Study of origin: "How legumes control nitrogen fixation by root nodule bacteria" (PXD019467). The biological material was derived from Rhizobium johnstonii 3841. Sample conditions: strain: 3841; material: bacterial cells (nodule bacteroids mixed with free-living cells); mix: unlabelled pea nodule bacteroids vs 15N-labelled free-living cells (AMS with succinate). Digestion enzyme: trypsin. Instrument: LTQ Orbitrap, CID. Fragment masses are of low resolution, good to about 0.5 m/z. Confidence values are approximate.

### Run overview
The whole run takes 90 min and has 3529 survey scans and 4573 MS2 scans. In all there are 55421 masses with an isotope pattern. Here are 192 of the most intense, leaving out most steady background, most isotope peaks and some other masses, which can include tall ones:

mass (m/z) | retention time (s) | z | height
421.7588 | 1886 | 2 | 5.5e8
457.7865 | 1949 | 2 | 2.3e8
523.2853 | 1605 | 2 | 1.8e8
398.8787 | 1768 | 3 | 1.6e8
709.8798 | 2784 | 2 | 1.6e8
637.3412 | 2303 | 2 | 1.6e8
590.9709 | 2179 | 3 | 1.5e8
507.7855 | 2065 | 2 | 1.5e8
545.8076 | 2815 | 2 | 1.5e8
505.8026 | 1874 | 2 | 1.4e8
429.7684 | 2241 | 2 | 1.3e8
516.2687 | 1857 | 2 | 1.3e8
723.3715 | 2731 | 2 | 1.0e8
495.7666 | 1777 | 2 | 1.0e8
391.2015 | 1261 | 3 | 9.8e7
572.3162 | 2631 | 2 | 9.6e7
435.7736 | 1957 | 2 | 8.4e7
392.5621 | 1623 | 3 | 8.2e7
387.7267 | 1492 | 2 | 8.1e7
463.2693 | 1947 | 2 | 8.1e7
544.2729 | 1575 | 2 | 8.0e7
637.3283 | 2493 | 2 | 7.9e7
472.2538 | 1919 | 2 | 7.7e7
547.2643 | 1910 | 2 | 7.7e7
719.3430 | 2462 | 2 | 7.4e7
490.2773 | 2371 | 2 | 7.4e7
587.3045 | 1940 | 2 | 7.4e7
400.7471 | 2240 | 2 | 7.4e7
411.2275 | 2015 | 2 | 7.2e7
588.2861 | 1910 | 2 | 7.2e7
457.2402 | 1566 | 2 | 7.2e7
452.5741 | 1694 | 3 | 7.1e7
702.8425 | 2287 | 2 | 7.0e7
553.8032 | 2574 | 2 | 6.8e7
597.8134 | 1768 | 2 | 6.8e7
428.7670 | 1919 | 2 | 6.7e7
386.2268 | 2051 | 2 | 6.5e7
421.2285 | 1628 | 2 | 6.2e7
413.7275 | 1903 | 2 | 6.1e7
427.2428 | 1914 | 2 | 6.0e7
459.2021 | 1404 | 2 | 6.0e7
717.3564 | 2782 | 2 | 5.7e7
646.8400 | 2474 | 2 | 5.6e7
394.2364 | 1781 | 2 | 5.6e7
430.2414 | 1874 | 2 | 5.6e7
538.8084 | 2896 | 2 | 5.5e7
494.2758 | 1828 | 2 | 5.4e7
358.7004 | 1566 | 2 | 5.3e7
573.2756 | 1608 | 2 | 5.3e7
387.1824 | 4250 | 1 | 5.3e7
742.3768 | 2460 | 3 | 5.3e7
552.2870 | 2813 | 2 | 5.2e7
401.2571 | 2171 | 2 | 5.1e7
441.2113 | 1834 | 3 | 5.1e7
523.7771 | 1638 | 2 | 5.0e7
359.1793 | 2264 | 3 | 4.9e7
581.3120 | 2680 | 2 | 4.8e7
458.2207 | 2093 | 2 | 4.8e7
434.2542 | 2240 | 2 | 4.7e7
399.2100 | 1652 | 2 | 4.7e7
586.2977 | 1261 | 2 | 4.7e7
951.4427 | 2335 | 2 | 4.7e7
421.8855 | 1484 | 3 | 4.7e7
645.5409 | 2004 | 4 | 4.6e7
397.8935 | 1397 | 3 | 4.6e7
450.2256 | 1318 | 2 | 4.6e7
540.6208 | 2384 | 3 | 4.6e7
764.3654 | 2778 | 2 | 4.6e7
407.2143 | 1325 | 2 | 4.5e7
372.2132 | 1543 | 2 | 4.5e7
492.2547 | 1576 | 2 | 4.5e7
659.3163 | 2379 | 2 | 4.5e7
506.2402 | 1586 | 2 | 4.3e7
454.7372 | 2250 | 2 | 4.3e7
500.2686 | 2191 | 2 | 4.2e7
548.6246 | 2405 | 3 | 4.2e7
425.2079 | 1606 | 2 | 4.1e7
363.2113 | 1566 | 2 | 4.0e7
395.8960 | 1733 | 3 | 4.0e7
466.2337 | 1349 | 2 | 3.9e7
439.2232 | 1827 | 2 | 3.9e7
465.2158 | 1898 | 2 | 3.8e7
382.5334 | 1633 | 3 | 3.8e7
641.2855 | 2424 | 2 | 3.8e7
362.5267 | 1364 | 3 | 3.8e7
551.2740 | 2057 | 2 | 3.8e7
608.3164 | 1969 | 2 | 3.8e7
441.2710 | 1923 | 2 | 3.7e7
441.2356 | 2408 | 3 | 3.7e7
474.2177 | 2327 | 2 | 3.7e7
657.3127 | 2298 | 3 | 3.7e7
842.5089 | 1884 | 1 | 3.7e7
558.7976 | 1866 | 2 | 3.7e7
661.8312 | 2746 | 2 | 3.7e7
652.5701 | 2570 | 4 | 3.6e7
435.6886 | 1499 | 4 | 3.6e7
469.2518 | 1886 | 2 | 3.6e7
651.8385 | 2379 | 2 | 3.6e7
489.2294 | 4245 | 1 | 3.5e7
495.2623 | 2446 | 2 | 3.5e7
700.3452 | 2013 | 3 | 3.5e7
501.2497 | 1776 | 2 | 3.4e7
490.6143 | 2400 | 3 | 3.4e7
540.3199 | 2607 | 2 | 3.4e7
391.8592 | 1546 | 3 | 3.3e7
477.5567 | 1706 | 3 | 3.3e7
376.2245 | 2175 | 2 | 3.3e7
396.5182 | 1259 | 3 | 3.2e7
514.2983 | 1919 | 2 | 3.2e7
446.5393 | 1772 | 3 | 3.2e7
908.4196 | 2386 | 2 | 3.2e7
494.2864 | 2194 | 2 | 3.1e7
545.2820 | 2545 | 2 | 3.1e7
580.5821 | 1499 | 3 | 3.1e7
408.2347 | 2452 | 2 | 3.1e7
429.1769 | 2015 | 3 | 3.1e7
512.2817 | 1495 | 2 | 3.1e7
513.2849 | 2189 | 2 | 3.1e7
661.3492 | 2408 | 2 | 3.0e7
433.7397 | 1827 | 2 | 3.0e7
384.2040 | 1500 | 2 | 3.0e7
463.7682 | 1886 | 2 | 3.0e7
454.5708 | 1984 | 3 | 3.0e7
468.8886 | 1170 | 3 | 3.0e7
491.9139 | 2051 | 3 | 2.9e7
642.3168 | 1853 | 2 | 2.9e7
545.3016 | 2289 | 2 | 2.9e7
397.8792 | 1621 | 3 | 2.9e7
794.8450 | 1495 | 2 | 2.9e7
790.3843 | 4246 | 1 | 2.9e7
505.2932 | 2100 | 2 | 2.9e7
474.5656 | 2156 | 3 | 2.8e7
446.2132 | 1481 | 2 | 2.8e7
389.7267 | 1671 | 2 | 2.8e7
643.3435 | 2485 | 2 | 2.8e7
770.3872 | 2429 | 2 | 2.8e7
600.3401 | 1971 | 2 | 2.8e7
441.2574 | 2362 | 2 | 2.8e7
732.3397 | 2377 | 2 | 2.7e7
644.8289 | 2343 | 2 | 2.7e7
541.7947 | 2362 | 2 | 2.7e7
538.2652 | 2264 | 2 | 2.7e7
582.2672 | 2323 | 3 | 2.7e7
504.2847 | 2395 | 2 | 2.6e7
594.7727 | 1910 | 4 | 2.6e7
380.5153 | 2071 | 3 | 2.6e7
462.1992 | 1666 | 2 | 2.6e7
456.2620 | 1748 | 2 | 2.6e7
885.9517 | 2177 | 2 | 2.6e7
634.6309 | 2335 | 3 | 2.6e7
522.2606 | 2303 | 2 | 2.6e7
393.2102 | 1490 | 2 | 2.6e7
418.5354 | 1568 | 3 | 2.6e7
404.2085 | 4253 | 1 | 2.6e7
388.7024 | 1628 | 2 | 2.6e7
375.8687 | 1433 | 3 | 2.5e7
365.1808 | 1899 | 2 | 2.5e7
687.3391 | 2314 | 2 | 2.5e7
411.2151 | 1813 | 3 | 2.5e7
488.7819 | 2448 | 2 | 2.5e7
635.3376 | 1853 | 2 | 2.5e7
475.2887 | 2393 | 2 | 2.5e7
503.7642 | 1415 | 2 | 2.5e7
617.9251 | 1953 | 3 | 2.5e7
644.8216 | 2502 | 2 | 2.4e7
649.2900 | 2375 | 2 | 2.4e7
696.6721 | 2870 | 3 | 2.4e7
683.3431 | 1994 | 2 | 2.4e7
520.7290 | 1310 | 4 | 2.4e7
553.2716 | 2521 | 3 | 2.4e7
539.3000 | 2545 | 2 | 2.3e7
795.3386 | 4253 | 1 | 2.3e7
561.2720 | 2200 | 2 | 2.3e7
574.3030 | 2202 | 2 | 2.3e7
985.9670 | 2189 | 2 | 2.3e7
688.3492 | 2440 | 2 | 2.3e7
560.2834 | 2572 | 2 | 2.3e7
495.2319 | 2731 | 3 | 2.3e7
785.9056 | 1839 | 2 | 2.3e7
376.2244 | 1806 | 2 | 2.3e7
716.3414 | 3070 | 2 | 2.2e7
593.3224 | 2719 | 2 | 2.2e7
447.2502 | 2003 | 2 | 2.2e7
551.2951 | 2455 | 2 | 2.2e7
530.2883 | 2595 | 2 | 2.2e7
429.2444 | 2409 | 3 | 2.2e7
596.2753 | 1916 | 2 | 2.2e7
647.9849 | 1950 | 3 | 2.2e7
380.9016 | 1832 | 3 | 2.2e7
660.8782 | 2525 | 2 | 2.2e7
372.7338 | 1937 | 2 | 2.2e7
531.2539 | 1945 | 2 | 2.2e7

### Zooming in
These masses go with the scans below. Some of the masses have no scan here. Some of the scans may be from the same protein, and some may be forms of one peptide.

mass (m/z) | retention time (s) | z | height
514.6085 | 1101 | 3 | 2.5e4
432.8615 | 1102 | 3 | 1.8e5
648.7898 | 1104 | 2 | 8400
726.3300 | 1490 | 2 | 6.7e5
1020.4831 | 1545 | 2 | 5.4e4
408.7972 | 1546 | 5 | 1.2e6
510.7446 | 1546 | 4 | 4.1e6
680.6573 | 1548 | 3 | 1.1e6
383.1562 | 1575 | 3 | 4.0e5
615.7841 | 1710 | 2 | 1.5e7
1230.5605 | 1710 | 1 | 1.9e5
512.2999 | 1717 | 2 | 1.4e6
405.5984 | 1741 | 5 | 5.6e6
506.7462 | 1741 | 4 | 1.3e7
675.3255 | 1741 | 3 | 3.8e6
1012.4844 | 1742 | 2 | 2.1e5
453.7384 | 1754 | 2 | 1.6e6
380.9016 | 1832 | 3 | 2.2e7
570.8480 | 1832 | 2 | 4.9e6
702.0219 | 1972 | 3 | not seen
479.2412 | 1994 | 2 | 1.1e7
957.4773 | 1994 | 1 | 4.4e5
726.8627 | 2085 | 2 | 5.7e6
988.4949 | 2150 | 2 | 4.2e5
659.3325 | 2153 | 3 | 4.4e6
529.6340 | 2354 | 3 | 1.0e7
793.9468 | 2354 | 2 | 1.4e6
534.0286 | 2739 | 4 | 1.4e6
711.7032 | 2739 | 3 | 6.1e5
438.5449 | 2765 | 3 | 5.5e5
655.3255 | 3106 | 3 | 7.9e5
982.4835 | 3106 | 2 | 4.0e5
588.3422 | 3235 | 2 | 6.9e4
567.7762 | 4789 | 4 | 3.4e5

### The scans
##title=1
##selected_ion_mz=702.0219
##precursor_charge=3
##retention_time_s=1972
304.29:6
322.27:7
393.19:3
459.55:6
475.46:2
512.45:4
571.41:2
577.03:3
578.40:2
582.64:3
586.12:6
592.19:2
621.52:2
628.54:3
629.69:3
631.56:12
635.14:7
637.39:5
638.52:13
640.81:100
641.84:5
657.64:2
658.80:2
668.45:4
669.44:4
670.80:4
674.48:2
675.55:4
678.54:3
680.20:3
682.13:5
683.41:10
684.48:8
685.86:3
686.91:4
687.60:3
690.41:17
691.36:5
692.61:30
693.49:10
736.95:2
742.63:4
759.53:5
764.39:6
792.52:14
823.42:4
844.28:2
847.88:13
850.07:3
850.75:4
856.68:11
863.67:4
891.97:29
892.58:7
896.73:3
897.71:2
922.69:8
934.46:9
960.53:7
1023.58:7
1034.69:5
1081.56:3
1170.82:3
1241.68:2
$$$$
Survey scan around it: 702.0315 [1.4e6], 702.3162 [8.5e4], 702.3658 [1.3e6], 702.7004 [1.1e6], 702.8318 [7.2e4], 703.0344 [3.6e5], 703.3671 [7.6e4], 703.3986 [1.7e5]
Explained peaks:
  631.56 y6
  759.53 y7 +Q
  922.69 y8 +Y
  1023.58 y9 +T
  1170.82 y10 +F
  586.12 y10++
  1241.68 y11 +A
  621.52 y11++
  792.52 y15++
  856.68 y16++ +Q
  891.97 y17++ +A
  960.53 y18++ +H
  640.81 y18+++
  322.27 b3 +AIH
  393.19 b4 +A
  578.40 b6 +QG
  764.39 b8 +GE
  863.67 b9 +V
  934.46 b10 +A
  1081.56 b11 +F
  823.42 b16++
  304.29 b3-H2O
  847.88 y16-H2O++ or y16-NH3++
Putative peptide: AIHAQGGEVAFTYQGDALKK, probability 90%
Source protein: Enoyl-[acyl-carrier-protein] reductase [NADH] (fabI2, Q1MKJ7)

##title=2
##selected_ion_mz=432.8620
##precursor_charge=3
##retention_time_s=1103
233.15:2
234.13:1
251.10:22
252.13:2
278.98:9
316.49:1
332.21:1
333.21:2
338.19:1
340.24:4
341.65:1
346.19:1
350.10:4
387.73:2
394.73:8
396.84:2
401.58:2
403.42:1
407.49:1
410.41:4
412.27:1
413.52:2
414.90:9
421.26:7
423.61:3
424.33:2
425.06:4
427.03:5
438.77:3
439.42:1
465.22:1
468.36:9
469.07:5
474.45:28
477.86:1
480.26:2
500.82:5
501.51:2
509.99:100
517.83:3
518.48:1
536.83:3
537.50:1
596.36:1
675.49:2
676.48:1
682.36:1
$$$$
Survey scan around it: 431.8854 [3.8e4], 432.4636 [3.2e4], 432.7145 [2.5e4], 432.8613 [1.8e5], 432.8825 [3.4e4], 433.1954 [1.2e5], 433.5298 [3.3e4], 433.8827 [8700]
Explained peaks:
  480.26 y4
  410.41 y7++ +HSD
  438.77 y8++ +G
  474.45 y9++ +A
  509.99 y10++ +A
  278.98 b2 +DY
  350.10 b3 +A
  421.26 b4 +A
  251.10 a2
  427.03 precursor-H2O+++
Putative peptide: DYAAGHSDHAPR, probability 99%
Source protein: Myo-inositol degradation/rhizopine catabolism protein (RL1416, Q1MJE9)

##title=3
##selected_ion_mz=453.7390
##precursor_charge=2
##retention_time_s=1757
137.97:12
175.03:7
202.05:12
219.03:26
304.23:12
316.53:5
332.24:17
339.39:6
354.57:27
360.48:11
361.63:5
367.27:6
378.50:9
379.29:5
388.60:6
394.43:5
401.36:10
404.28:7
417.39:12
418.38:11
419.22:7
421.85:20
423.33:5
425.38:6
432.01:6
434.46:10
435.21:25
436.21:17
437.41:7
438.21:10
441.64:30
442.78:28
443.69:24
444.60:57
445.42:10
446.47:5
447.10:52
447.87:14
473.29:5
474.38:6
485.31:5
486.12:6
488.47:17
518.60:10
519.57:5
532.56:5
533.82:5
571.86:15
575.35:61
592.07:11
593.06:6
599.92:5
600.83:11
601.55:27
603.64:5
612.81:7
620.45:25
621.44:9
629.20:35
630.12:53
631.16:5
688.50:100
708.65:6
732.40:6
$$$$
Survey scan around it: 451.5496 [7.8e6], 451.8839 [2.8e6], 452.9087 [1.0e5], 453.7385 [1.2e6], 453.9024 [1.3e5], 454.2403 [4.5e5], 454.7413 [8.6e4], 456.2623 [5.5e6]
Explained peaks:
  417.39 y3 +LER
  488.47 y4 +A
  575.35 y5 +S
  688.50 y6 +L
  219.03 b2 +AM[Oxidation]
  332.24 b3 +L
  419.22 b4 +S
  732.40 b7 +ALE
  304.23 y2 or a3
  444.60 precursor-H2O++
Putative peptide: AM[Oxidation]LSALER, probability 99%
Source protein: Protein GrpE (grpE, Q1MMC9)

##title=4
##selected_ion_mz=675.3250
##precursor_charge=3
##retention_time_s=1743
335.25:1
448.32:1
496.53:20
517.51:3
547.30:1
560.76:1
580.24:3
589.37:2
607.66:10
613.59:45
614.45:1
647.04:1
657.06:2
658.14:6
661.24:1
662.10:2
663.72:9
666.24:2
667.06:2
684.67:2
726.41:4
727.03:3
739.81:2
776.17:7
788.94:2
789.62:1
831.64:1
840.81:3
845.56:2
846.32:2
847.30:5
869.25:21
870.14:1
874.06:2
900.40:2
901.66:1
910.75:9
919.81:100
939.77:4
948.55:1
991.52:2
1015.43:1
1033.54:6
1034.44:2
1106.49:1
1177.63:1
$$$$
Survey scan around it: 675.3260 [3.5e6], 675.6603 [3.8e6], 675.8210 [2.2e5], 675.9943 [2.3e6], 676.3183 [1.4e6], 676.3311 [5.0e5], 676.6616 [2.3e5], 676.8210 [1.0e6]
Explained peaks:
  991.52 y9
  496.53 y9++
  658.14 y12++ +HAD
  726.41 y13++ +H
  776.17 y14++ +V
  840.81 y15++ +E
  869.25 y16++ +G
  919.81 y17++ +T
  613.59 y17+++
  1033.54 b10
  845.56 b16++
  939.77 b18++ +GM
  900.40 b9-H2O
  607.66 y17-H2O+++ or y17-NH3+++
  910.75 y17-H2O++ or y17-NH3++
  1034.44 b10 13C
Putative peptide: SVTGEVHHADSGYHVIGMK, probability 99%
Source protein: Enoyl-[acyl-carrier-protein] reductase [NADH] (fabI2, Q1MKJ7)

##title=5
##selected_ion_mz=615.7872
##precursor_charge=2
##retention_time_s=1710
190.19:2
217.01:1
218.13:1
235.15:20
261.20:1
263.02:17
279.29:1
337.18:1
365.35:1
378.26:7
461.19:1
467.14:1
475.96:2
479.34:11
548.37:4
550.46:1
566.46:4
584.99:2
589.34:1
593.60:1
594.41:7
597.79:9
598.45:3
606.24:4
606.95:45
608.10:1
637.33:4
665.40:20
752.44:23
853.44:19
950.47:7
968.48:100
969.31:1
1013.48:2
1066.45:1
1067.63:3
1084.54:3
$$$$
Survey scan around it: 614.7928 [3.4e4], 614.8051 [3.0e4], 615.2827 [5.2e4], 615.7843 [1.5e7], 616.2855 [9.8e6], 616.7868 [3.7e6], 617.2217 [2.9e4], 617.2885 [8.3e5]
Explained peaks:
  594.41 y5
  665.40 y6 +A
  752.44 y7 +S
  853.44 y8 +T
  968.48 y9 +D
  263.02 b2 +YV
  378.26 b3 +D
  566.46 b5 +TS
  637.33 b6 +A
  1013.48 b9 +DNF
  1084.54 b10 +A
  950.47 y9-H2O
  548.37 b5-H2O
  235.15 a2
  479.34 y4 or b4
  606.95 precursor-H2O++
  969.31 y9 13C
Putative peptide: YVDTSADNFAK, probability 99%
Source protein: Enoyl-[acyl-carrier-protein] reductase [NADH] (fabI2, Q1MKJ7)

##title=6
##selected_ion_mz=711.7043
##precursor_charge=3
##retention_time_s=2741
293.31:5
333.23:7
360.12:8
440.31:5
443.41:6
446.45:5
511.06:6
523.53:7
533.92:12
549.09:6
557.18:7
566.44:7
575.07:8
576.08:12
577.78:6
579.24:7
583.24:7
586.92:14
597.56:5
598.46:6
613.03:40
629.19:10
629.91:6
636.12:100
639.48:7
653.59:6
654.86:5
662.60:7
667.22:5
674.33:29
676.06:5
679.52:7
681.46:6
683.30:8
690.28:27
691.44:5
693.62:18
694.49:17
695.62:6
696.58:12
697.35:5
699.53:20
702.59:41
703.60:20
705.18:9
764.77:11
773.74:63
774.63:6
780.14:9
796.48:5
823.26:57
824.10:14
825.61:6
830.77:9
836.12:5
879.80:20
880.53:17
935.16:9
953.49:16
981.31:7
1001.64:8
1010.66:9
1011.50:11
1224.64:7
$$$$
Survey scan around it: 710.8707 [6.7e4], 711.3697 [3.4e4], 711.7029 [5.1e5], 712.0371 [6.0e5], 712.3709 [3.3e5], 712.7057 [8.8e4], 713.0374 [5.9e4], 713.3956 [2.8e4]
Explained peaks:
  333.23 y3 +TGR
  690.28 y6 +DEL
  511.06 y9++ +SDK
  1224.64 y11 +GF
  613.03 y11++
  705.18 y13++ +AI
  773.74 y14++ +H
  823.26 y15++ +V
  879.80 y16++ +L
  586.92 y16+++
  953.49 y17++ +F
  636.12 y17+++
  1010.66 y18++ +D
  674.33 y18+++
  796.48 b7
  780.14 b14++
  1001.64 y18-H2O++
  691.44 y6 13C
Putative peptide: IDFLVHAIGFSDKDELTGR, probability 99%
Source protein: Enoyl-[acyl-carrier-protein] reductase [NADH] (fabI2, Q1MKJ7)

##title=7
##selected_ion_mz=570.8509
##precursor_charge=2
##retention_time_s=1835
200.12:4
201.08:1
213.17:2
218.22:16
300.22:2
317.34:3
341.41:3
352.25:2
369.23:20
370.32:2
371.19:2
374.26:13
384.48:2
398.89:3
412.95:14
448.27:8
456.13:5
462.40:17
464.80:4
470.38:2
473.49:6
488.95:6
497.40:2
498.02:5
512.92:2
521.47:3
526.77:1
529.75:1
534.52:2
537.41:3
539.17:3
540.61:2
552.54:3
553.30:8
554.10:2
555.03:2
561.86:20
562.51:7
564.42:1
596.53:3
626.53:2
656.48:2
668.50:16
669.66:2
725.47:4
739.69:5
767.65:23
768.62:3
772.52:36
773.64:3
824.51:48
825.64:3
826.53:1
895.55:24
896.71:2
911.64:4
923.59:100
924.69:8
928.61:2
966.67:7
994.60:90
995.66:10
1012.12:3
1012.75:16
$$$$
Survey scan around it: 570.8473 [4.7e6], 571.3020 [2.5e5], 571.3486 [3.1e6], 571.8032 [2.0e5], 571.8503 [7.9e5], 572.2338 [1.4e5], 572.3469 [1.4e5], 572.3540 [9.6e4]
Explained peaks:
  218.22 y2 +AK
  317.34 y3 +V
  374.26 y4 +G
  473.49 y5 +V
  772.52 y8 +PAM
  928.61 y9 +R
  464.80 y9++
  521.47 y10++ +L
  213.17 b2 +VL
  369.23 b3 +R
  537.41 b5 +PA
  668.50 b6 +M
  767.65 b7 +V
  824.51 b8 +G
  412.95 b8++
  923.59 b9 +V
  462.40 b9++
  994.60 b10 +A
  200.12 y2-H2O
  911.64 y9-NH3
  448.27 b4-H2O
  341.41 a3
  895.55 a9
  966.67 a10
  561.86 precursor-H2O++
  370.32 b3 13C
  669.66 b6 13C
  768.62 b7 13C
  773.64 y8 13C
  825.64 b8 13C
  924.69 b9 13C
  995.66 b10 13C
Putative peptide: VLRPAMVGVAK, probability 99%
Source protein: Protein GrpE (grpE, Q1MMC9)

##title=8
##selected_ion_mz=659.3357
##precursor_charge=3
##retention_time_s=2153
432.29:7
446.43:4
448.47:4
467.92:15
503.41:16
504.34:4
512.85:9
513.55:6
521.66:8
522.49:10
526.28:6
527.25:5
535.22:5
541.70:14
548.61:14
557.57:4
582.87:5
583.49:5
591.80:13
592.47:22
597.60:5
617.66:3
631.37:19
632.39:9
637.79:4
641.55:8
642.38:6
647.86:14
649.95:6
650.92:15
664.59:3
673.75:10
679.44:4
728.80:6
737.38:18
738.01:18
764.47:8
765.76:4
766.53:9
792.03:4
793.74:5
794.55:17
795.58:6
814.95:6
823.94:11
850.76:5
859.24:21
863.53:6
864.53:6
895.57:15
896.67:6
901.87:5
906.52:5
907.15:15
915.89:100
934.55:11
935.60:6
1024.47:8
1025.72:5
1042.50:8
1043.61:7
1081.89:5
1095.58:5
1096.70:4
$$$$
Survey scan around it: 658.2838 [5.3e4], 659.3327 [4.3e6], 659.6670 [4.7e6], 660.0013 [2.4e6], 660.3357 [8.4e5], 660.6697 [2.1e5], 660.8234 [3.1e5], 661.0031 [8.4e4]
Relative to scan 1, the neutral mass is about 128.06 Da lighter. Shared peaks include scan 1's b8, b9 and b10. Moved by the same mass, divided by the ion's charge: that scan's y6 to 503.41 (y5 here), y7 to 631.37 (y6 here), y8 to 794.55 (y7 here), y9 to 895.57 (y8 here), y11++ to 557.57 (y10++ here).
Explained peaks:
  446.43 y4
  503.41 y5 +G
  631.37 y6 +Q
  794.55 y7 +Y
  895.57 y8 +T
  557.57 y10++ +AF
  764.47 b8
  863.53 b9 +V
  432.29 b9++
  934.55 b10 +A
  467.92 b10++
  541.70 b11++ +F
  591.80 b12++ +T
  673.75 b13++ +Y
  737.38 b14++ +Q
  859.24 b17++ +GDA
  915.89 b18++ +L
  512.85 y9-H2O++
  548.61 y10-H2O++
  632.39 y6 13C
  795.58 y7 13C
  935.60 b10 13C
Putative peptide: AIHAQGGEVAFTYQGDALK, probability 99%
Source protein: Enoyl-[acyl-carrier-protein] reductase [NADH] (fabI2, Q1MKJ7)

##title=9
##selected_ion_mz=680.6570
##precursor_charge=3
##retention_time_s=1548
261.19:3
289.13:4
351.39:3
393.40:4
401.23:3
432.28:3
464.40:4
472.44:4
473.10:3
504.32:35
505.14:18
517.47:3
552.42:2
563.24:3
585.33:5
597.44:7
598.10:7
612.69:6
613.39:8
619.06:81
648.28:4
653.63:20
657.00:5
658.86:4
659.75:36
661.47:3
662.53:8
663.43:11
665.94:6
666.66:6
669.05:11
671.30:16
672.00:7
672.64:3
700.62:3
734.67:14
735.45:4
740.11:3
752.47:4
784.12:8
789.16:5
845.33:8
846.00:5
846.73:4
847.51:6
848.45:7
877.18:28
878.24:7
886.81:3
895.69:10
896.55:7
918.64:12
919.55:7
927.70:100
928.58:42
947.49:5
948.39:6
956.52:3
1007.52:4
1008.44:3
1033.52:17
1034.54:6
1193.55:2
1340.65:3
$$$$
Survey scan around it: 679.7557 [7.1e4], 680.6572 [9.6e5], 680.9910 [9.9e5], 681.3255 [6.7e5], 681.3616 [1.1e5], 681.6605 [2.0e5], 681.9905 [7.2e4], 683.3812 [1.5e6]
Relative to scan 4, the neutral mass is about 16.00 Da heavier. The peaks in common include that scan's b10. Moved by the same mass, divided by the ion's charge: scan 4's b18++ to 947.49, y9 to 1007.52, y9++ to 504.32, y12++ to 665.94, y13++ to 734.67.
Explained peaks:
  464.40 y4
  563.24 y5 +V
  1007.52 y9
  504.32 y9++
  1193.55 y11 +AD
  597.44 y11++
  665.94 y12++ +H
  734.67 y13++ +H
  784.12 y14++ +V
  848.45 y15++ +E
  877.18 y16++ +G
  927.70 y17++ +T
  619.06 y17+++
  847.51 b8
  1033.52 b10 +AD
  1340.65 b13 +SGY
  789.16 b15++ +HV
  947.49 b18++ +IGM[Oxidation]
  845.33 b16++ or y7-H2O
  918.64 y17-H2O++ or b9
  1008.44 y9 13C
  1034.54 b10 13C
Putative peptide: SVTGEVHHADSGYHVIGM[Oxidation]K, probability 99%
Source protein: Enoyl-[acyl-carrier-protein] reductase [NADH] (fabI2, Q1MKJ7)

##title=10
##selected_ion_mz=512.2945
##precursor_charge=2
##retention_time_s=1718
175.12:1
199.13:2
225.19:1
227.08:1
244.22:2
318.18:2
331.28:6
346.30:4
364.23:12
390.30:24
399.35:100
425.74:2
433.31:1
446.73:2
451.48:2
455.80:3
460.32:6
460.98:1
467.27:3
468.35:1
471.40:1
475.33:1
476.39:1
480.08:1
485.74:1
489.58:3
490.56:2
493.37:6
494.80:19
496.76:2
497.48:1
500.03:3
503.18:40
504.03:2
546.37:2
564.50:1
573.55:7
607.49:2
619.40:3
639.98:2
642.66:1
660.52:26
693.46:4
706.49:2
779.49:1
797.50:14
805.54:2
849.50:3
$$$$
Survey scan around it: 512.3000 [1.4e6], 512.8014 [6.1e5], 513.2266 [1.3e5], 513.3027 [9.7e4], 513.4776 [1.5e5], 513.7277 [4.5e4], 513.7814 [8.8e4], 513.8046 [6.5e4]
Explained peaks:
  331.28 y3 +GVR
  460.32 y4 +E
  660.52 y6 +SI
  797.50 y7 +H
  399.35 y7++
  455.80 y8++ +I
  364.23 b3 +LIH
  693.46 b6 +SIE
  849.50 b8 +GV
  390.30 y7-H2O++
  346.30 b3-H2O
  546.37 b5-H2O
  199.13 a2
  503.18 precursor-H2O++
Putative peptide: LIHSIEGVR, probability 90%
Source protein: 4-hydroxy-tetrahydrodipicolinate reductase (dapB, Q1MMY3)

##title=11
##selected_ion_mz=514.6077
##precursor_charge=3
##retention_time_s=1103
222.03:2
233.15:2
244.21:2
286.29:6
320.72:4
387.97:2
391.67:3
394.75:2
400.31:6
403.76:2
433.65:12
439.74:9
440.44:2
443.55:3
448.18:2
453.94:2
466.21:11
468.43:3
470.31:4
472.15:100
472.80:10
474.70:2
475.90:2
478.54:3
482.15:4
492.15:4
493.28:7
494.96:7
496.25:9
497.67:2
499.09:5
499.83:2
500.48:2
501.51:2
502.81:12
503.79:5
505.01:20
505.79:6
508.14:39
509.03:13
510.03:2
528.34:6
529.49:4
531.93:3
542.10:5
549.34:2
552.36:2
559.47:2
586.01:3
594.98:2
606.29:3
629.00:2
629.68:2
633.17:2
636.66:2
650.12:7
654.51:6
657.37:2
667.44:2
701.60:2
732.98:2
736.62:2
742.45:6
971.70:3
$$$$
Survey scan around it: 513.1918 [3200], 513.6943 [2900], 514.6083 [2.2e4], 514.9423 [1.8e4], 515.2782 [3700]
Explained peaks: nothing assigned
Putative peptide: unidentified

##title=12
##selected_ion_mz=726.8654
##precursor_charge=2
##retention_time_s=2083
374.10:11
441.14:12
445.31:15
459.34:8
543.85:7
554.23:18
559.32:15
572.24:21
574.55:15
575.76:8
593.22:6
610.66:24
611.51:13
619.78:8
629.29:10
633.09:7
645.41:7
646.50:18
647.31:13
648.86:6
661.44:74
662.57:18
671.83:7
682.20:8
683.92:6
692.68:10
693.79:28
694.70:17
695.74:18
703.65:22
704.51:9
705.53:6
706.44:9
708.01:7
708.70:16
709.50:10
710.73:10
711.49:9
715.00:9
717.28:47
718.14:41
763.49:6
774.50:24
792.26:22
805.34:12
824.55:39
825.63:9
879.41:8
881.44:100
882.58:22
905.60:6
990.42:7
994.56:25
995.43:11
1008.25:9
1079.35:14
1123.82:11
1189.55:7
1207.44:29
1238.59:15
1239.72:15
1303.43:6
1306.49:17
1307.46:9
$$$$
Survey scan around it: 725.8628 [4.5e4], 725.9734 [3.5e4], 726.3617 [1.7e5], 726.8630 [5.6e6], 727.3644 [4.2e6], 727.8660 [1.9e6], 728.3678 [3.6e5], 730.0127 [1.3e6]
Explained peaks:
  374.10 y3 +QVK
  445.31 y4 +A
  574.55 y5 +E
  661.44 y6 +S
  824.55 y7 +Y
  881.44 y8 +G
  994.56 y9 +L
  1123.82 y10 +E
  1238.59 y11 +D
  619.78 y11++
  459.34 b4
  572.24 b5 +L
  629.29 b6 +G
  792.26 b7 +Y
  879.41 b8 +S
  1079.35 b10 +EA
  1207.44 b11 +Q
  1306.49 b12 +V
  554.23 b5-H2O
  774.50 b7-H2O
  990.42 b9-H2O
  1189.55 b11-H2O
  441.14 b4-H2O or y8++
  662.57 y6 13C
  825.63 y7 13C
  882.58 y8 13C
  995.43 y9 13C
  1307.46 b12 13C
Putative peptide: TLDELGYSEAQVK, probability 99%
Source protein: Cytochrome c1 (petC, Q1MDK5)

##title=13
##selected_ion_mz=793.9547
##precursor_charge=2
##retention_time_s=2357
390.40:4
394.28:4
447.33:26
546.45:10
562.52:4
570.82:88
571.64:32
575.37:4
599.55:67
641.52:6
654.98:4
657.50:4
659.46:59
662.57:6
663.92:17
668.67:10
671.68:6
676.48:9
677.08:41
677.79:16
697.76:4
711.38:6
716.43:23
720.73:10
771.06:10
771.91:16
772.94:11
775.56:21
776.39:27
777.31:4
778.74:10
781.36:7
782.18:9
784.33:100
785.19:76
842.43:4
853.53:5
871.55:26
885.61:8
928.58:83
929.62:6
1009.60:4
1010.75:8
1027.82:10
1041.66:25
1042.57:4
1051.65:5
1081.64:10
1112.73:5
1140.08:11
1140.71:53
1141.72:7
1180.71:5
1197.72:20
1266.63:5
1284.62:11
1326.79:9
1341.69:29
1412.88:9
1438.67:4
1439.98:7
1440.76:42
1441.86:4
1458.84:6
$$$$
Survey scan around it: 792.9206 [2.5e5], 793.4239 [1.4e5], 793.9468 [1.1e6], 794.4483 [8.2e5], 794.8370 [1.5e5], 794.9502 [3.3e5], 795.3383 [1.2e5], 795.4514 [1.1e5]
Explained peaks:
  546.45 y6
  659.46 y7 +L
  871.55 y9 +PD
  1027.82 y10 +R
  1140.71 y11 +I
  1326.79 y13 +EG
  663.92 y13++
  1439.98 y14 +I
  720.73 y14++
  716.43 b6
  928.58 b8 +PD
  1041.66 b9 +L
  1284.62 b12 +VGS
  1341.69 b13 +G
  1440.76 b14 +V
  641.52 y7-H2O
  853.53 y9-H2O
  1009.60 y10-H2O
  654.98 y13-H2O++
  1266.63 b12-H2O
  1112.73 a10
  1412.88 a14
  447.33 y5 or b4
  570.82 y11++ or b10++
  599.55 y12++ or b11++
  1197.72 y12 or b11
  929.62 b8 13C
  1042.57 b9 13C
  1141.72 y11 13C
  1441.86 b14 13C
Putative peptide: FIEGIRPDLVGSGVK, probability 99%
Source protein: Nitrogenase protein alpha chain (nifD, Q1M7Z3)

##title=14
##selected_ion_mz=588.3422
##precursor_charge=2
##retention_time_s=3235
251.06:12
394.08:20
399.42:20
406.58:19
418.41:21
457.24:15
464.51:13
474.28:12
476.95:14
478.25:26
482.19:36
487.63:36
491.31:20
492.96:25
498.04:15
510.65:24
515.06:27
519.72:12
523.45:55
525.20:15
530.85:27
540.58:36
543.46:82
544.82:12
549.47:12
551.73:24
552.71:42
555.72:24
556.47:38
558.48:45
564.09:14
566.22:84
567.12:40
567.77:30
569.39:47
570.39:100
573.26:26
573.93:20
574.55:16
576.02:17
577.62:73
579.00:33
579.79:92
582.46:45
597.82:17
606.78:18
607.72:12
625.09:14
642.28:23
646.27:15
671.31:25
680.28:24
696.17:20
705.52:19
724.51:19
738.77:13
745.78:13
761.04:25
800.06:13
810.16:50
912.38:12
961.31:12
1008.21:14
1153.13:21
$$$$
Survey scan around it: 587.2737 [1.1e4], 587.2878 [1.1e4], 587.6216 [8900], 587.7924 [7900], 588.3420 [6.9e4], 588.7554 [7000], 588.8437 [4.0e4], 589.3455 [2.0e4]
Explained peaks: nothing assigned
Putative peptide: unassigned

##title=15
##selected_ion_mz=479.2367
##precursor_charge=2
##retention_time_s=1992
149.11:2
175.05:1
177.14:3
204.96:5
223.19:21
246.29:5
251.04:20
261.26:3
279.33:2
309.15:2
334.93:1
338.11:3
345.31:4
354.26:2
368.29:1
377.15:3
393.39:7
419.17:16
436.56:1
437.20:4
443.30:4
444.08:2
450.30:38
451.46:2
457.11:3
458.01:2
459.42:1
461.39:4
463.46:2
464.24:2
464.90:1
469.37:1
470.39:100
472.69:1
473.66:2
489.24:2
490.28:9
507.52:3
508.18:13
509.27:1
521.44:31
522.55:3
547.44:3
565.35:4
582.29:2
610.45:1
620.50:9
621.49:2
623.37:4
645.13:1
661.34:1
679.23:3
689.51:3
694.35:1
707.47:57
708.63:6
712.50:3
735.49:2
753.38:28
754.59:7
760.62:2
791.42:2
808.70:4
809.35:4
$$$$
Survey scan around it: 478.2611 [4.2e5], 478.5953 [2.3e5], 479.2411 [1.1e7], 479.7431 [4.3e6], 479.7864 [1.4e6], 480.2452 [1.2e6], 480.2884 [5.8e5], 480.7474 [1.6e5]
Explained peaks:
  246.29 y2 +AR
  393.39 y3 +F
  450.30 y4 +G
  521.44 y5 +A
  261.26 y5++
  620.50 y6 +V
  707.47 y7 +S
  251.04 b2 +SY
  338.11 b3 +S
  437.20 b4 +V
  508.18 b5 +A
  565.35 b6 +G
  712.50 b7 +F
  689.51 y7-H2O
  419.17 b4-H2O
  490.28 b5-H2O
  547.44 b6-H2O
  223.19 a2
  470.39 precursor-H2O++
  451.46 y4 13C
  509.27 b5 13C
  522.55 y5 13C
  621.49 y6 13C
  708.63 y7 13C
Putative peptide: SYSVAGFAR, probability 90%
Source protein: Protein GrpE (grpE, Q1MMC9)

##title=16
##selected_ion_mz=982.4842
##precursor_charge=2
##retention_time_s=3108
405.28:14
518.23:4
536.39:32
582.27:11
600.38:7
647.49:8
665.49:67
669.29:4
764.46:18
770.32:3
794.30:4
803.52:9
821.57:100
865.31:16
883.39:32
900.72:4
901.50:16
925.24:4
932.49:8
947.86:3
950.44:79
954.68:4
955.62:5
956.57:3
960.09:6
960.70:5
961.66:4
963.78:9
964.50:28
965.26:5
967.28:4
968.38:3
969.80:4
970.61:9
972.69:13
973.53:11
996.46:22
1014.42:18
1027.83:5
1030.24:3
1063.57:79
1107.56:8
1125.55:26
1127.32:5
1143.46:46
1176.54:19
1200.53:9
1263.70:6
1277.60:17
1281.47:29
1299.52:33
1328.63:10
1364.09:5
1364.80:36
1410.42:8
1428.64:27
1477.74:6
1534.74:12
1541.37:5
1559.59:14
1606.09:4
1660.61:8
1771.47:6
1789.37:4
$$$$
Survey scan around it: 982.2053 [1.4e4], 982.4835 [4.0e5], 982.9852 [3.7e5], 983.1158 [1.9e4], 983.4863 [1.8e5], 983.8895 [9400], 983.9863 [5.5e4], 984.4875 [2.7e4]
Explained peaks:
  405.28 y3 +TER
  536.39 y4 +M
  665.49 y5 +E
  764.46 y6 +V
  821.57 y7 +G
  950.44 y8 +E
  1063.57 y9 +I
  1176.54 y10 +L
  1277.60 y11 +T
  1364.80 y12 +S
  1477.74 y13 +L
  1534.74 y14 +G
  600.38 b7
  901.50 b10 +STL
  1014.42 b11 +I
  1143.46 b12 +E
  1200.53 b13 +G
  1299.52 b14 +V
  1428.64 b15 +E
  1559.59 b16 +M
  518.23 y4-H2O
  932.49 y8-H2O
  582.27 b7-H2O
  669.29 b8-H2O
  770.32 b9-H2O
  883.39 b10-H2O
  996.46 b11-H2O
  1125.55 b12-H2O
  803.52 y15++ or y7-H2O
Putative peptide: ATADAGLSTLIEGVEMTER, probability 99%
Source protein: Protein GrpE (grpE, Q1MMC9)

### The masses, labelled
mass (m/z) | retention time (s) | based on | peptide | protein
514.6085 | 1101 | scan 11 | unassigned | -
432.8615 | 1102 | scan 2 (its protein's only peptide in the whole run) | DYAAGHSDHAPR | Myo-inositol degradation/rhizopine catabolism protein (Q1MJE9) (rests on one peptide)
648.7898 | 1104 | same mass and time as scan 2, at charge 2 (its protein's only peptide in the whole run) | DYAAGHSDHAPR | Myo-inositol degradation/rhizopine catabolism protein (Q1MJE9) (rests on one peptide)
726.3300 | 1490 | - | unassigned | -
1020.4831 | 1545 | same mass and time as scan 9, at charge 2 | SVTGEVHHADSGYHVIGM[Oxidation]K | fabI2
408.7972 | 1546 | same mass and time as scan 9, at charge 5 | SVTGEVHHADSGYHVIGM[Oxidation]K | fabI2
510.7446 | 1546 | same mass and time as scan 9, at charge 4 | SVTGEVHHADSGYHVIGM[Oxidation]K | fabI2
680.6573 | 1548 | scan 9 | SVTGEVHHADSGYHVIGM[Oxidation]K | fabI2
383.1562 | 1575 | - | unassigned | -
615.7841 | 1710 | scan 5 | YVDTSADNFAK | fabI2
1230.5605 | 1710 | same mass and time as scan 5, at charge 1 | YVDTSADNFAK | fabI2
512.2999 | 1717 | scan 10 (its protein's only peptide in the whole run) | LIHSIEGVR | dapB (rests on one peptide)
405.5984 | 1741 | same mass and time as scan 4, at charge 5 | SVTGEVHHADSGYHVIGMK | fabI2
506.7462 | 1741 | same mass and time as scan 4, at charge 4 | SVTGEVHHADSGYHVIGMK | fabI2
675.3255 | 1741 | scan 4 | SVTGEVHHADSGYHVIGMK | fabI2
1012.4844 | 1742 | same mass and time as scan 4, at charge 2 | SVTGEVHHADSGYHVIGMK | fabI2
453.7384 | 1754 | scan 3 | AM[Oxidation]LSALER | grpE
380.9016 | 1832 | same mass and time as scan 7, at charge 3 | VLRPAMVGVAK | grpE
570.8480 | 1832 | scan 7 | VLRPAMVGVAK | grpE
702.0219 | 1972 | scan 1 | AIHAQGGEVAFTYQGDALKK | fabI2
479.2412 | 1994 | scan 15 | SYSVAGFAR | grpE
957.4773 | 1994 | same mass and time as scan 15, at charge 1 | SYSVAGFAR | grpE
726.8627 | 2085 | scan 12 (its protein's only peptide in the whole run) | TLDELGYSEAQVK | petC (rests on one peptide)
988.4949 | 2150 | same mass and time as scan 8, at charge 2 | AIHAQGGEVAFTYQGDALK | fabI2
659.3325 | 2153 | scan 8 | AIHAQGGEVAFTYQGDALK | fabI2
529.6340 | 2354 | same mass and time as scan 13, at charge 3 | FIEGIRPDLVGSGVK | nifD
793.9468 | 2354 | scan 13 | FIEGIRPDLVGSGVK | nifD
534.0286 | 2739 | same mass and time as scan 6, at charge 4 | IDFLVHAIGFSDKDELTGR | fabI2
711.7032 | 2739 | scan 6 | IDFLVHAIGFSDKDELTGR | fabI2
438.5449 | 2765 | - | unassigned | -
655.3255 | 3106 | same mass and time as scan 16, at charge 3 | ATADAGLSTLIEGVEMTER | grpE
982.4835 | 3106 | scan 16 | ATADAGLSTLIEGVEMTER | grpE
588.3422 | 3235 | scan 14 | unassigned | -
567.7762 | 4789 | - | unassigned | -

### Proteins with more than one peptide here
- Scans 1, 4, 5, 6, 8 and 9: 5 peptides of Enoyl-[acyl-carrier-protein] reductase [NADH] (fabI2, Q1MKJ7). These scans cover residues 31-50, 89-118 and 242-260 of its 272 residues.
- Scans 3, 7, 15 and 16: 4 peptides of Protein GrpE (grpE, Q1MMC9). These scans cover residues 77-85, 107-133 and 181-191 of its 210 residues.